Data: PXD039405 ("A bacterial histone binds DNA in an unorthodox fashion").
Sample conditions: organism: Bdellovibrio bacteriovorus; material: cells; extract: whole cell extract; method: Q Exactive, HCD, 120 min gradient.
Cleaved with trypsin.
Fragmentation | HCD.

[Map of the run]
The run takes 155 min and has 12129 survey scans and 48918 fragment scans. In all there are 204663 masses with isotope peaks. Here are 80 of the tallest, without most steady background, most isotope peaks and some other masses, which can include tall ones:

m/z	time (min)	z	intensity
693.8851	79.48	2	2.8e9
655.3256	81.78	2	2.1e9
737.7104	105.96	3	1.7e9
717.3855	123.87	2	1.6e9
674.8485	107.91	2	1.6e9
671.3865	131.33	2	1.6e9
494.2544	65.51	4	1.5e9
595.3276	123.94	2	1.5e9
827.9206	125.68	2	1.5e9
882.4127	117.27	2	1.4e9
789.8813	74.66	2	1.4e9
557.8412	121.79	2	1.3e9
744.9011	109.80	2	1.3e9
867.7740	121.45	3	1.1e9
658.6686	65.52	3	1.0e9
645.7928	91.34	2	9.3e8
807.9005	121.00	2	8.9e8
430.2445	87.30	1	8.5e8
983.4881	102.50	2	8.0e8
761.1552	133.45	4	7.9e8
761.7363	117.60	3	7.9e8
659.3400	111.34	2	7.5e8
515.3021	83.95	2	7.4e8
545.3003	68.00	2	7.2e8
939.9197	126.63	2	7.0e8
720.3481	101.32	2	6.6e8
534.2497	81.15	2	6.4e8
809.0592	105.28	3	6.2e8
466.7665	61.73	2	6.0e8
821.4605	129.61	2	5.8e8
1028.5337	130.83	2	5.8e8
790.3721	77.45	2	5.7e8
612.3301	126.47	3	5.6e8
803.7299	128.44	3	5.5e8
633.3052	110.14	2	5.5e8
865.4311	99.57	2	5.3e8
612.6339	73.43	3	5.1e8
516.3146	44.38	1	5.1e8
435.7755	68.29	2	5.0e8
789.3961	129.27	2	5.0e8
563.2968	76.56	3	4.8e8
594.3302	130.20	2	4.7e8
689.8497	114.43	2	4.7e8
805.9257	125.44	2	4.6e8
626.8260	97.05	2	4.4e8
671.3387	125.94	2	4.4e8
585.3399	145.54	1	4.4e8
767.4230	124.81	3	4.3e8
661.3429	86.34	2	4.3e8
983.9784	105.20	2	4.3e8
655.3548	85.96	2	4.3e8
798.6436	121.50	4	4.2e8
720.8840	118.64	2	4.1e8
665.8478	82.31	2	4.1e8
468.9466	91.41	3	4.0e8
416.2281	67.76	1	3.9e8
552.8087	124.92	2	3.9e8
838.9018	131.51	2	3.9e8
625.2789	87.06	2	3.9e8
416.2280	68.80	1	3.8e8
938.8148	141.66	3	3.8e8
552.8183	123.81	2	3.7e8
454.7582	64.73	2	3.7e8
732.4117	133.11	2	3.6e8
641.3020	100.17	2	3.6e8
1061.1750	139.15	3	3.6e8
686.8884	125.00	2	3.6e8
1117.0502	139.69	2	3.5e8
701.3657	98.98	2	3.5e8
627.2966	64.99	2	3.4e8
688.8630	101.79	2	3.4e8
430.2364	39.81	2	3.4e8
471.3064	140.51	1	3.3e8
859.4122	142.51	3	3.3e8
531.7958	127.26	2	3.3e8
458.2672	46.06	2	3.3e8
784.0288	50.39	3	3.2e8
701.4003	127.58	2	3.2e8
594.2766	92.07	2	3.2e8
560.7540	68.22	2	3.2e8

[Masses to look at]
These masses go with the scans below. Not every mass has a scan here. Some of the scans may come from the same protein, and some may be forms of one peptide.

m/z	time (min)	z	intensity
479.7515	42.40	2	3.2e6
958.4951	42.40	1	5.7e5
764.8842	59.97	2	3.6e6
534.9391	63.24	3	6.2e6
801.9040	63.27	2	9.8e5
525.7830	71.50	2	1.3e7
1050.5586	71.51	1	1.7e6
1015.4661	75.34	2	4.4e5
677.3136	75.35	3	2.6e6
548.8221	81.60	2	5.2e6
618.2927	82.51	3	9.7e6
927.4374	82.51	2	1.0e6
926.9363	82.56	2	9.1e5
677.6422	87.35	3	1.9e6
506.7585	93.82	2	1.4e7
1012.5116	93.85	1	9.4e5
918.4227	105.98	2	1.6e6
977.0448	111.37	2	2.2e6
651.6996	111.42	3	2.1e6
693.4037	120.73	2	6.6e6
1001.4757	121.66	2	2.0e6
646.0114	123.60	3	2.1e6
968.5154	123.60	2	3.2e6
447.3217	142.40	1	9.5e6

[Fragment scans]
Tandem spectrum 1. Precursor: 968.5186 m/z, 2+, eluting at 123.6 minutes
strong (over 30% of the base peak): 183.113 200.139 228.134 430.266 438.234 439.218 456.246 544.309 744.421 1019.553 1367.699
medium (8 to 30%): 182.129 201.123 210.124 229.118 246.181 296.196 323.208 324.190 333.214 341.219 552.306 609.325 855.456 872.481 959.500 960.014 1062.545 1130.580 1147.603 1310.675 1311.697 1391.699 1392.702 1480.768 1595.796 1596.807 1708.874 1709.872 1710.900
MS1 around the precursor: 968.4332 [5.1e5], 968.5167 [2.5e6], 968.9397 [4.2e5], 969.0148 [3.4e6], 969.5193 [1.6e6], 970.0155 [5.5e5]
What each peak is: y2 +VK = 246.181; y3 +S = 333.214; y4 +P = 430.266; y5 +N = 544.309; y7 +SI = 744.421; y8 +Q = 872.481; y9 +F = 1019.553; y10 +Q = 1147.603; y11 +Y = 1310.675; y12 +G = 1367.699; y13 +L = 1480.768; y14 +D = 1595.796; y15 +L = 1708.874; b2 +QV = 228.134; b3 +L = 341.219; b4 +D = 456.246; b12 = 1392.702; y8-NH3 = 855.456; y10-NH3 = 1130.580; b2-H2O = 210.124; b3-H2O = 323.208; b3-NH3 = 324.190; b4-H2O = 438.234; b4-NH3 = 439.218; b5-NH3 = 552.306; b6-NH3 = 609.325; a2 = 200.139; parent-H2O(2+) = 959.500; parent-NH3(2+) = 960.014; internal-SI-H2O = 183.113; internal-SI = 201.123; internal-LD = 229.118; y14 M+1 = 1596.807; y15 M+1 = 1709.872
Interpretation: QVLDLGYQFQSINPSVK
Est. probability: 90%

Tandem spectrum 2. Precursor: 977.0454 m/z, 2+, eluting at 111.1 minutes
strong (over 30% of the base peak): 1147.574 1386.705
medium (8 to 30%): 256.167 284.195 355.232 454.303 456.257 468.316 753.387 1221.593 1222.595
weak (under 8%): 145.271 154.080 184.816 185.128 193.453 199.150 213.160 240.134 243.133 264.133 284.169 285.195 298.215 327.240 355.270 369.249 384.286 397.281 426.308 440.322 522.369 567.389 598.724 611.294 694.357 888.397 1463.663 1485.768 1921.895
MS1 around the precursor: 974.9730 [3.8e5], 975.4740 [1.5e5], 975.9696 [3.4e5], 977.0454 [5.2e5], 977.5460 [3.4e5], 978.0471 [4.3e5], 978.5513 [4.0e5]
What each peak is: y4 = 456.257; y7 +APE = 753.387; y11 = 1147.574; y14 +PAA = 1386.705; y15 +V = 1485.768; b2 +LV = 213.160; b3 +A = 284.195; b4 +L = 397.281; b5 +A = 468.316; b6 +V = 567.389; a5 = 440.322; internal-AL = 185.128; internal-PAA = 240.134; internal-ALA = 256.167; internal-VALA = 355.232
Interpretation: LVALAVPAAPAPEAPEPPSR
Est. probability: 90%

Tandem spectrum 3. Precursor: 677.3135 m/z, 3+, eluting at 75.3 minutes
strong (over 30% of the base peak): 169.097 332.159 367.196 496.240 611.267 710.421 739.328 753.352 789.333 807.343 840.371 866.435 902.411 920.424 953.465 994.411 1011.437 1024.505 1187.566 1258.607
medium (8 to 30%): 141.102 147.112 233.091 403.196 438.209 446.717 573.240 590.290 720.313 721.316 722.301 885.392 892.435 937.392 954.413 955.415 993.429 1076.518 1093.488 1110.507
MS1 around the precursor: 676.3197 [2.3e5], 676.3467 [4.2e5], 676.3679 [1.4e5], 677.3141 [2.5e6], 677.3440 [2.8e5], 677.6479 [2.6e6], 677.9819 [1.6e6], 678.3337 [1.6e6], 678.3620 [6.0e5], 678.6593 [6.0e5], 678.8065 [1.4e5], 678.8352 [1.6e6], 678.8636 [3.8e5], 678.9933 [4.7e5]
What each peak is: y1 +K = 147.112; y3 +GY = 367.196; y4 +E = 496.240; y5 +D = 611.267; y6 +Q = 739.328; y7 +T = 840.371; y8 +N = 954.413; y9 +G = 1011.437; y10 +V = 1110.507; b5 = 573.240; b6 +F = 720.313; b7 +S = 807.343; b8 +I = 920.424; b10 +VG = 1076.518; y6-H2O = 721.316; y6-NH3 = 722.301; y8-NH3 = 937.392; y9-H2O = 993.429; y9-NH3 = 994.411; y10-NH3 = 1093.488; b7-H2O = 789.333; b8-H2O = 902.411; a8 = 892.435
Interpretation: YNGTHFSIVGNTQDEGYK
Est. probability: 99%

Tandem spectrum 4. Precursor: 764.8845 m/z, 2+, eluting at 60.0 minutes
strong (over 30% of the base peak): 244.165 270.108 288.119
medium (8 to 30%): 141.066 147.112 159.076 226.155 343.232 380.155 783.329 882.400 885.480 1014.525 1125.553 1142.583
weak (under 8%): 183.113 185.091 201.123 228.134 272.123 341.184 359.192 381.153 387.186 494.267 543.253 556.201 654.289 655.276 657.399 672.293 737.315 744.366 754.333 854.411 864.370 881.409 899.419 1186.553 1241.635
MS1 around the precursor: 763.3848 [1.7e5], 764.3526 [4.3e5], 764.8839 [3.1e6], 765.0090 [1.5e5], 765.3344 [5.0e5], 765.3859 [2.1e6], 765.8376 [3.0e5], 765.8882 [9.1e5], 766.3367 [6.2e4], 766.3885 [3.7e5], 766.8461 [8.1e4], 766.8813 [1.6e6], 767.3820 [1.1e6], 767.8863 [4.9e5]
What each peak is: y1 +K = 147.112; y2 +P = 244.165; y3 +V = 343.232; y6 +SNL = 657.399; y8 +NN = 885.480; y9 +E = 1014.525; y10 +Q = 1142.583; y11 +V = 1241.635; b2 +GT = 159.076; b3 +E = 288.119; b4 +V = 387.186; b11 = 1186.553; y2-H2O = 226.155; y10-NH3 = 1125.553; b2-H2O = 141.066; b3-H2O = 270.108; a4 = 359.192; internal-VQ = 228.134
Interpretation: GTEVQENNSNLVPK
Est. probability: 99%

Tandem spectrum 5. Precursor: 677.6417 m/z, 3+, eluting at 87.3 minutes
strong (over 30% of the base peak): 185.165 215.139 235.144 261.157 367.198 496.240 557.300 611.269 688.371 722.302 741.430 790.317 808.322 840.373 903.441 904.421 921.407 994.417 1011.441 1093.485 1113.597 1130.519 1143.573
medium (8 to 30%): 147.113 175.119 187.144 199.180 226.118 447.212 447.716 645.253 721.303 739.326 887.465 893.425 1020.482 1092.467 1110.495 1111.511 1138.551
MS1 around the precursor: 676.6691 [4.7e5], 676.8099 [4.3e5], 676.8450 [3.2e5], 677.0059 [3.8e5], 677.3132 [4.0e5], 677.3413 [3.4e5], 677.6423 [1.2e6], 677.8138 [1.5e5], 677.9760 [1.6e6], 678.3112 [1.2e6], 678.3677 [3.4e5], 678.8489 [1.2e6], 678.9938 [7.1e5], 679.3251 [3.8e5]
Against scan 3, this peptide measures about 0.98 Da heavier. Shared peaks include that scan's y1, y3, y4, y5, y6, y7, y9 and y10. Moved by the same mass: scan 3's b6 to 721.303, b7 to 808.322, b8 to 921.407.
What each peak is: y1 +K = 147.113; y3 +GY = 367.198; y4 +E = 496.240; y5 +D = 611.269; y6 +Q = 739.326; y7 +T = 840.373; y9 +GN = 1011.441; y10 +V = 1110.495; b6 = 721.303; b7 +S = 808.322; b8 +I = 921.407; b9 +V = 1020.482; y6-NH3 = 722.302; y9-NH3 = 994.417; y10-NH3 = 1093.485; b7-H2O = 790.317
Interpretation: YN[Deamidated]GTHFSIVGNTQDEGYK
Est. probability: 95%

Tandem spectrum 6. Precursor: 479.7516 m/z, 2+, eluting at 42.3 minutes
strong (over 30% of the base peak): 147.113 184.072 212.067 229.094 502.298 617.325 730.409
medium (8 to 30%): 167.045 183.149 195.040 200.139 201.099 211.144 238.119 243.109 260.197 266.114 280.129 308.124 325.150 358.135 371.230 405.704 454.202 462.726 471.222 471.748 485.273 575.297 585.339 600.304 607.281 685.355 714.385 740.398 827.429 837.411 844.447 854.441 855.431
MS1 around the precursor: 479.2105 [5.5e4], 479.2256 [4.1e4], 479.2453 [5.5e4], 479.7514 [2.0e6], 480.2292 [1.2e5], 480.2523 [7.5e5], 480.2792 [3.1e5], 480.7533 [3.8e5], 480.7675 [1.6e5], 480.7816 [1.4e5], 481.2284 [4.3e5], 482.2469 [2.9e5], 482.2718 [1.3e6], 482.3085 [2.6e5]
What each peak is: y1 +K = 147.113; y2 +I = 260.197; y4 +NQ = 502.298; y5 +D = 617.325; y6 +I = 730.409; y7 +N = 844.447; b2 +NN = 229.094; y3-NH3 = 371.230; y4-NH3 = 485.273; y5-NH3 = 600.304; y7-NH3 = 827.429; b2-NH3 = 212.067; b3-NH3 = 325.150; a2 = 201.099; internal-NQ = 243.109; internal-DNQ = 358.135; internal-IDNQ = 471.222
Interpretation: NNIDNQIK
Est. probability: 99%

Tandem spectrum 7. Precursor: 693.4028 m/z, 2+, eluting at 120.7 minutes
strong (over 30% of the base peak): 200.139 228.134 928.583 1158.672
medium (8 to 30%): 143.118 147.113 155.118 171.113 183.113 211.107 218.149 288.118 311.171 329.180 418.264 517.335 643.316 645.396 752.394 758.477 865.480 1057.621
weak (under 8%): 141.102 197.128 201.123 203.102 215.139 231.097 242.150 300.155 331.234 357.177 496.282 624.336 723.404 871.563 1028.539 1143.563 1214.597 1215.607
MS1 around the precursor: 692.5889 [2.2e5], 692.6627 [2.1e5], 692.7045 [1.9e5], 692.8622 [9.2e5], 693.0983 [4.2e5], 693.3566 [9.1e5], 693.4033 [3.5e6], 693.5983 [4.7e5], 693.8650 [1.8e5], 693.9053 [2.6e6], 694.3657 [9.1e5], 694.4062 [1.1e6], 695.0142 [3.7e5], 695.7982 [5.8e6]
What each peak is: y1 +K = 147.113; y2 +A = 218.149; y3 +L = 331.234; y4 +S = 418.264; y5 +V = 517.335; y6 +Q = 645.396; y7 +L = 758.477; y8 +L = 871.563; y9 +G = 928.583; y10 +E = 1057.621; y11 +T = 1158.672; b2 +NL = 228.134; b3 +T = 329.180; y2-NH3 = 201.123; b2-NH3 = 211.107; b3-H2O = 311.171; b7-H2O = 723.404; a2 = 200.139; internal-LT-H2O = 197.128; internal-TE-CO = 203.102; internal-LT = 215.139; internal-TE = 231.097; internal-TEG = 288.118; internal-EGL = 300.155
Interpretation: NLTEGLLQVSLAK
Est. probability: 99%
Apparently also in the isolation window: AVADYIQNYLSK/2 at m/z 692.86, with b2 = 171.113; b3 = 242.150; b4 = 357.177; y5 = 624.336; y6 = 752.394; y7 = 865.480; y8 = 1028.539; y9 = 1143.563; y10 = 1214.597

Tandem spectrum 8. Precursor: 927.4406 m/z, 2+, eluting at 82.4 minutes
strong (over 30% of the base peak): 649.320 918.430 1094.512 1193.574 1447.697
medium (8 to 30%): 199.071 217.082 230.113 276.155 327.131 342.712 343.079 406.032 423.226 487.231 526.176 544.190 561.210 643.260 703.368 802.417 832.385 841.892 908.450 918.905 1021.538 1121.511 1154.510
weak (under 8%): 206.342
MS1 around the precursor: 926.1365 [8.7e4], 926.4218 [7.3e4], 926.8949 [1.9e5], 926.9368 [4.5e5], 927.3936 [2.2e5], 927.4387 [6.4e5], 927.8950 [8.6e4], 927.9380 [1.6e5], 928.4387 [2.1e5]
What each peak is: y2 +EK = 276.155; y3 +F = 423.226; y5 +PE = 649.320; y7 +MK = 908.450; y9 +GE = 1094.512; y10 +V = 1193.574; b5 = 561.210; b3-H2O = 327.131; b5-NH3 = 544.190; b6-NH3 = 643.260; parent-NH3(2+) = 918.430; internal-DT-H2O = 199.071; internal-DT = 217.082
Interpretation: QDTSEVVGEMKPEFEK at M+1
Est. probability: 90%

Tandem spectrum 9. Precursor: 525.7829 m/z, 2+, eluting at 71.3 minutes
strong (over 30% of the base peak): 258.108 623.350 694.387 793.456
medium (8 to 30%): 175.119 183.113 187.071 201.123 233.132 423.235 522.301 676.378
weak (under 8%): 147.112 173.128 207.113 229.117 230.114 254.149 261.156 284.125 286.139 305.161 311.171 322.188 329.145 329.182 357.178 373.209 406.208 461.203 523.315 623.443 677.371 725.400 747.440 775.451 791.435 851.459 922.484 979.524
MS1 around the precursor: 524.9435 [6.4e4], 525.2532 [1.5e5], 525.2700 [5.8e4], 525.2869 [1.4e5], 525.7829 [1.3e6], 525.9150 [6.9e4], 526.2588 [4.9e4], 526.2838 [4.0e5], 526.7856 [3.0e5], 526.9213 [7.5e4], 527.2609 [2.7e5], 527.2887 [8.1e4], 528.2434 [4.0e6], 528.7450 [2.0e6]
What each peak is: y1 +R = 175.119; y2 +F = 322.188; y3 +T = 423.235; y4 +V = 522.301; y5 +T = 623.350; y6 +A = 694.387; y7 +V = 793.456; y9 +GE = 979.524; b3 +AGE = 258.108; b4 +V = 357.178; y2-NH3 = 305.161; y3-NH3 = 406.208; y6-H2O = 676.378; y7-H2O = 775.451; a3 = 230.114; a4 = 329.182; internal-TV-CO = 173.128; internal-TV-H2O = 183.113; internal-GE = 187.071; internal-TV = 201.123; internal-EV = 229.117; internal-GEV = 286.139; internal-ATVT = 373.209
Interpretation: AGEVATVTFR
Est. probability: 99%

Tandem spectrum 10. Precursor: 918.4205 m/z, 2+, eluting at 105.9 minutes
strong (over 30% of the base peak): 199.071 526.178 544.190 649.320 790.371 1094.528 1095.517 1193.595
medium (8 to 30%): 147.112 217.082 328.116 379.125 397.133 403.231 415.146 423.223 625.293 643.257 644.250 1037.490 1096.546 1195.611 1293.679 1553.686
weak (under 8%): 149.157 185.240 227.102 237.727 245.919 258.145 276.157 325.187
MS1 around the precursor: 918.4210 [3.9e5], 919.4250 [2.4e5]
What each peak is: y1 +K = 147.112; y2 +E = 276.157; y3 +F = 423.223; y5 +PE = 649.320; y8 +EMK = 1037.490; y9 +G = 1094.528; y10 +V = 1193.595; b3 +[Gln->pyro-Glu]-QDT = 328.116; b4 +S = 415.146; b5 +E = 544.190; b6 +V = 643.257; y2-H2O = 258.145; b4-H2O = 397.133; b5-H2O = 526.178; a2 = 199.071; internal-DT = 217.082; internal-PE = 227.102
Interpretation: [Gln->pyro-Glu]-QDTSEVVGEMKPEFEK
Est. probability: 99%

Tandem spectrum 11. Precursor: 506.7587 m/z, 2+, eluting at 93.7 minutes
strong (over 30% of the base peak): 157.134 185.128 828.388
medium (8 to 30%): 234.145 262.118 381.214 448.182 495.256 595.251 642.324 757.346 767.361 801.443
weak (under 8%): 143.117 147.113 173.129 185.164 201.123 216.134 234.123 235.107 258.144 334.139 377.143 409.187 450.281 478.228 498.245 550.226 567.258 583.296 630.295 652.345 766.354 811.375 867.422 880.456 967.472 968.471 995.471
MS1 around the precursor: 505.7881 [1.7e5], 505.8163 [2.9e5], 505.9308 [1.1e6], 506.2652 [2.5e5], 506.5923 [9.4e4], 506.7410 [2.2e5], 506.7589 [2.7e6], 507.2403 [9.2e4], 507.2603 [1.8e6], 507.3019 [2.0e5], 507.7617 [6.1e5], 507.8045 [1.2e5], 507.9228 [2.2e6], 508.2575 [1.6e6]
What each peak is: y1 +K = 147.113; y2 +S = 234.145; y3 +F = 381.214; y4 +N = 495.256; y5 +F = 642.324; y6 +D = 757.346; y7 +A = 828.388; b2 +AI = 185.128; y2-H2O = 216.134; y4-NH3 = 478.228; a2 = 157.134; parent-NH3(2+) = 498.245; internal-FN-CO = 234.123; internal-FS = 235.107; internal-FN = 262.118; internal-ADF = 334.139; internal-DFN = 377.143; internal-FNF = 409.187; internal-ADFN = 448.182
Interpretation: AIADFNFSK
Est. probability: 99%

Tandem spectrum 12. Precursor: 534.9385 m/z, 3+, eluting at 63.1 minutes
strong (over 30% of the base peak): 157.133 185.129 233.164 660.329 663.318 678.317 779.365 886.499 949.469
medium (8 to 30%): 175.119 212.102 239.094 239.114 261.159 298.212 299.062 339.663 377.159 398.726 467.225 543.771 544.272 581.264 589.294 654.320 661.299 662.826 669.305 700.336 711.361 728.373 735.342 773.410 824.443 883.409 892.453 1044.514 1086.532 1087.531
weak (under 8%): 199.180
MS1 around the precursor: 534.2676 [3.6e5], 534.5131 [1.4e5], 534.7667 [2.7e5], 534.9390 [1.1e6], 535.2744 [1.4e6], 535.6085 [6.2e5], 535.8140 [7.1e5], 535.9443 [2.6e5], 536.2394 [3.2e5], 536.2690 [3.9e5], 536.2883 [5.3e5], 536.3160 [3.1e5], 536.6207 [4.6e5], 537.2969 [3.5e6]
What each peak is: y1 +R = 175.119; y3 +YE = 467.225; y4 +N = 581.264; y5 +P = 678.317; y5(2+) = 339.663; y6 +T = 779.365; y7 +I = 892.453; y8 +G = 949.469; y9 +H = 1086.532; y9(2+) = 543.771; y12(2+) +LQQ = 728.373; b2 +FL = 261.159; b6 = 711.361; b7 +I = 824.443; y5-NH3 = 661.299; y11-H2O(2+) = 662.826; y11-NH3(2+) = 663.318; a2 = 233.164; internal-PN = 212.102; y9 M+1 = 1087.531
Interpretation: FLQQHGITPNYER
Est. probability: 99%

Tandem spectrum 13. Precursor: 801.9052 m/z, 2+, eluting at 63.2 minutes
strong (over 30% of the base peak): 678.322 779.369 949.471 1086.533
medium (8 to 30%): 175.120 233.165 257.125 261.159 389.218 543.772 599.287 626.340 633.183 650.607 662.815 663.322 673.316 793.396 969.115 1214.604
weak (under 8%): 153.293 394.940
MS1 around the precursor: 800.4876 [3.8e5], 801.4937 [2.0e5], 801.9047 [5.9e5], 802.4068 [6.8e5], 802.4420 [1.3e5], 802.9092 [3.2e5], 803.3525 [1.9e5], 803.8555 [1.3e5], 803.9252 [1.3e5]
The same neutral mass as scan 12, at another charge and at about the same time. Shared peaks include scan 12's b2, y1, y5, y6, y8, y9 and y9(2+).
What each peak is: y1 +R = 175.120; y5 = 678.322; y6 +T = 779.369; y8 +GI = 949.471; y9 +H = 1086.533; y9(2+) = 543.772; y10 +Q = 1214.604; b2 +FL = 261.159; b3 +Q = 389.218; y10-NH3(2+) = 599.287; y11-H2O(2+) = 662.815; y11-NH3(2+) = 663.322; a2 = 233.165; parent-NH3(2+) = 793.396; internal-QQ = 257.125
Interpretation: FLQQHGITPNYER
Est. probability: 99%

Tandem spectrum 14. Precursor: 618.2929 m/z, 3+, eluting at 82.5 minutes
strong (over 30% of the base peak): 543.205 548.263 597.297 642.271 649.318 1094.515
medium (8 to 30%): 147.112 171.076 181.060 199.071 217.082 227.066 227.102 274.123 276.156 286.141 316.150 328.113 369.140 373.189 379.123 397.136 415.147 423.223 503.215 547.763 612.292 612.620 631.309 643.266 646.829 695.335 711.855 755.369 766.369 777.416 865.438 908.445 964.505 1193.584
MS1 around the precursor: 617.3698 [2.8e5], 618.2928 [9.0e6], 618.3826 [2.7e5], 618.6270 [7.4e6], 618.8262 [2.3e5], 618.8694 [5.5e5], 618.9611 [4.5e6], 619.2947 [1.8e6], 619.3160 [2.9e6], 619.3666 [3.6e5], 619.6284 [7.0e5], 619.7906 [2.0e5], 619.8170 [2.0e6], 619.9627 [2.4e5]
Relative to scan 10, the neutral mass is about 17.03 Da heavier. Shared peaks include scan 10's y1, y2, y3, y5, y9 and y10.
What each peak is: y1 +K = 147.112; y2 +E = 276.156; y3 +F = 423.223; y5 +PE = 649.318; y6 +K = 777.416; y7 +M = 908.445; y9 +GE = 1094.515; y9(2+) = 547.763; y10 +V = 1193.584; y10(2+) = 597.297; y11(2+) +V = 646.829; y5-H2O = 631.309; b2-NH3 = 227.066; b3-NH3 = 328.113; b4-NH3 = 415.147; b5-H2O = 543.205; b6-H2O = 642.271; parent-H2O(3+) = 612.292; parent-NH3(3+) = 612.620; internal-DT-H2O = 199.071; internal-DT = 217.082; internal-PE = 227.102; internal-VGE = 286.141; internal-SEV = 316.150; internal-PEFE = 503.215; y9(2+) M+1 = 548.263
Interpretation: QDTSEVVGEMKPEFEK
Est. probability: 99%

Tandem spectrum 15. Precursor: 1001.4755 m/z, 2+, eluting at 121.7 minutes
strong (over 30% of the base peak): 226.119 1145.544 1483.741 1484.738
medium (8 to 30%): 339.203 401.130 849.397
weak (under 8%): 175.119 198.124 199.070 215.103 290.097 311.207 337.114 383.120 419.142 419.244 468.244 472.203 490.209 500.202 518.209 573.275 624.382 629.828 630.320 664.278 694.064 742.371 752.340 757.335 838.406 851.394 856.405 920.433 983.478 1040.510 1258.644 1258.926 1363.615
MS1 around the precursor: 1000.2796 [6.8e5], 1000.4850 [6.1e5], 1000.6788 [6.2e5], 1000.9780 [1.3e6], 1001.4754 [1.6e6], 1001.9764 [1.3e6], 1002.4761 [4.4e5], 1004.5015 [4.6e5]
What each peak is: y1 +R = 175.119; y3 +MI = 419.244; y6 +SMD = 752.340; y7 +P = 849.397; y8 +A = 920.433; y10 +PQ = 1145.544; y10(2+) = 573.275; y13 +PQI = 1483.741; y13(2+) = 742.371; b4 = 419.142; b5 +V = 518.209; b8 +PQI = 856.405; b2-H2O = 199.070; b4-H2O = 401.130; b5-H2O = 500.202; internal-PQ-CO = 198.124; internal-DV = 215.103; internal-PQ = 226.119; internal-SSD = 290.097; internal-PQI = 339.203; y13 M+1 = 1484.738
Interpretation: ESSDVPQIPQAPSMDMIR at M+1
Est. probability: 99%

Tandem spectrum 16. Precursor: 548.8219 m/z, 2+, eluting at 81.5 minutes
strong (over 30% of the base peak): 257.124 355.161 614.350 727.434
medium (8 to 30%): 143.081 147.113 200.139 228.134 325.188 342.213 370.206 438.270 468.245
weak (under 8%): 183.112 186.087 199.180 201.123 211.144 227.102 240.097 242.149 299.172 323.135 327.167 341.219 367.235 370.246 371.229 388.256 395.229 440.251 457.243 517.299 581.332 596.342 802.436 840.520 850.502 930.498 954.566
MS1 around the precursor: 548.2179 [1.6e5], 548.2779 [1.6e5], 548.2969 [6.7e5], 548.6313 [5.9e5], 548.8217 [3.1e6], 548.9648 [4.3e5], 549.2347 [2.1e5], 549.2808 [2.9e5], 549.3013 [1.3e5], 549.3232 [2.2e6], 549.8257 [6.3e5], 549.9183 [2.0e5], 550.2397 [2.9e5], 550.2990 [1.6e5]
What each peak is: y1 +K = 147.113; y3 +QI = 388.256; y4 +E = 517.299; y5 +P = 614.350; y6 +L = 727.434; y7 +L = 840.520; y8 +N = 954.566; b2 +AA = 143.081; b3 +N = 257.124; b4 +L = 370.206; y3-H2O = 370.246; y3-NH3 = 371.229; y5-H2O = 596.342; b3-NH3 = 240.097; a4 = 342.213; internal-AN = 186.087; internal-NL-CO = 200.139; internal-LP = 211.144; internal-PE = 227.102; internal-NL = 228.134; internal-QI = 242.149; internal-ANL = 299.172; internal-NLL = 341.219; internal-PEQ = 355.161; internal-NLLP = 438.270; internal-LPEQ = 468.245
Interpretation: AANLLPEQIK
Est. probability: 99%

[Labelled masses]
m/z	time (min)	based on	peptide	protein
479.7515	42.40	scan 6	NNIDNQIK	Uncharacterized protein (Q6MMP2)
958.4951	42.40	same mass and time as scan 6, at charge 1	NNIDNQIK	Uncharacterized protein (Q6MMP2)
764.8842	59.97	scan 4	GTEVQENNSNLVPK	Uncharacterized protein (Q6MMP2)
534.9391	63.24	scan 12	FLQQHGITPNYER	ftsH1
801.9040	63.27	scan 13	FLQQHGITPNYER	ftsH1
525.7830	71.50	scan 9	AGEVATVTFR	ftsH1
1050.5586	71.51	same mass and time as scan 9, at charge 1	AGEVATVTFR	ftsH1
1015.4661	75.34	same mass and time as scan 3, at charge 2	YNGTHFSIVGNTQDEGYK	ftsH1
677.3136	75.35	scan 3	YNGTHFSIVGNTQDEGYK	ftsH1
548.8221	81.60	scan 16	AANLLPEQIK	Uncharacterized protein (Q6MMP2)
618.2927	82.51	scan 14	QDTSEVVGEMKPEFEK	ftsH1
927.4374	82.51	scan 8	QDTSEVVGEMKPEFEK at M+1	ftsH1
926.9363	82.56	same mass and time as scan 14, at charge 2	QDTSEVVGEMKPEFEK	ftsH1
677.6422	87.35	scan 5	YN[Deamidated]GTHFSIVGNTQDEGYK	ftsH1
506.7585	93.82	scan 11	AIADFNFSK	ftsH1
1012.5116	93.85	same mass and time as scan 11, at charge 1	AIADFNFSK	ftsH1
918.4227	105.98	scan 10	[Gln->pyro-Glu]-QDTSEVVGEMKPEFEK	ftsH1
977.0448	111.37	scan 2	LVALAVPAAPAPEAPEPPSR	Uncharacterized protein (Q6MMP2)
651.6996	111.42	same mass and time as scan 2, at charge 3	LVALAVPAAPAPEAPEPPSR	Uncharacterized protein (Q6MMP2)
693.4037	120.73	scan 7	NLTEGLLQVSLAK	Uncharacterized protein (Q6MMP2)
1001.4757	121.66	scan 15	ESSDVPQIPQAPSMDMIR at M+1	Uncharacterized protein (Q6MMP2)
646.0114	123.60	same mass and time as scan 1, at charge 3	QVLDLGYQFQSINPSVK	Uncharacterized protein (Q6MMP2)
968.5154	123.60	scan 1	QVLDLGYQFQSINPSVK	Uncharacterized protein (Q6MMP2)
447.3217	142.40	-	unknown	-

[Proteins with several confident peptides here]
- Scans 1, 2, 4, 6, 7, 15 and 16: 7 peptides of Uncharacterized protein (Bd1584, Q6MMP2). These scans cover residues 92-154, 159-175 and 197-216 of its 231 residues.
- Scans 3, 5, 8, 9, 10, 11, 12, 13 and 14: 5 peptides of ATP-dependent zinc metalloprotease FtsH 1 (ftsH1, Q6MLS7). These scans cover residues 32-40, 47-72 and 74-104 of its 645 residues.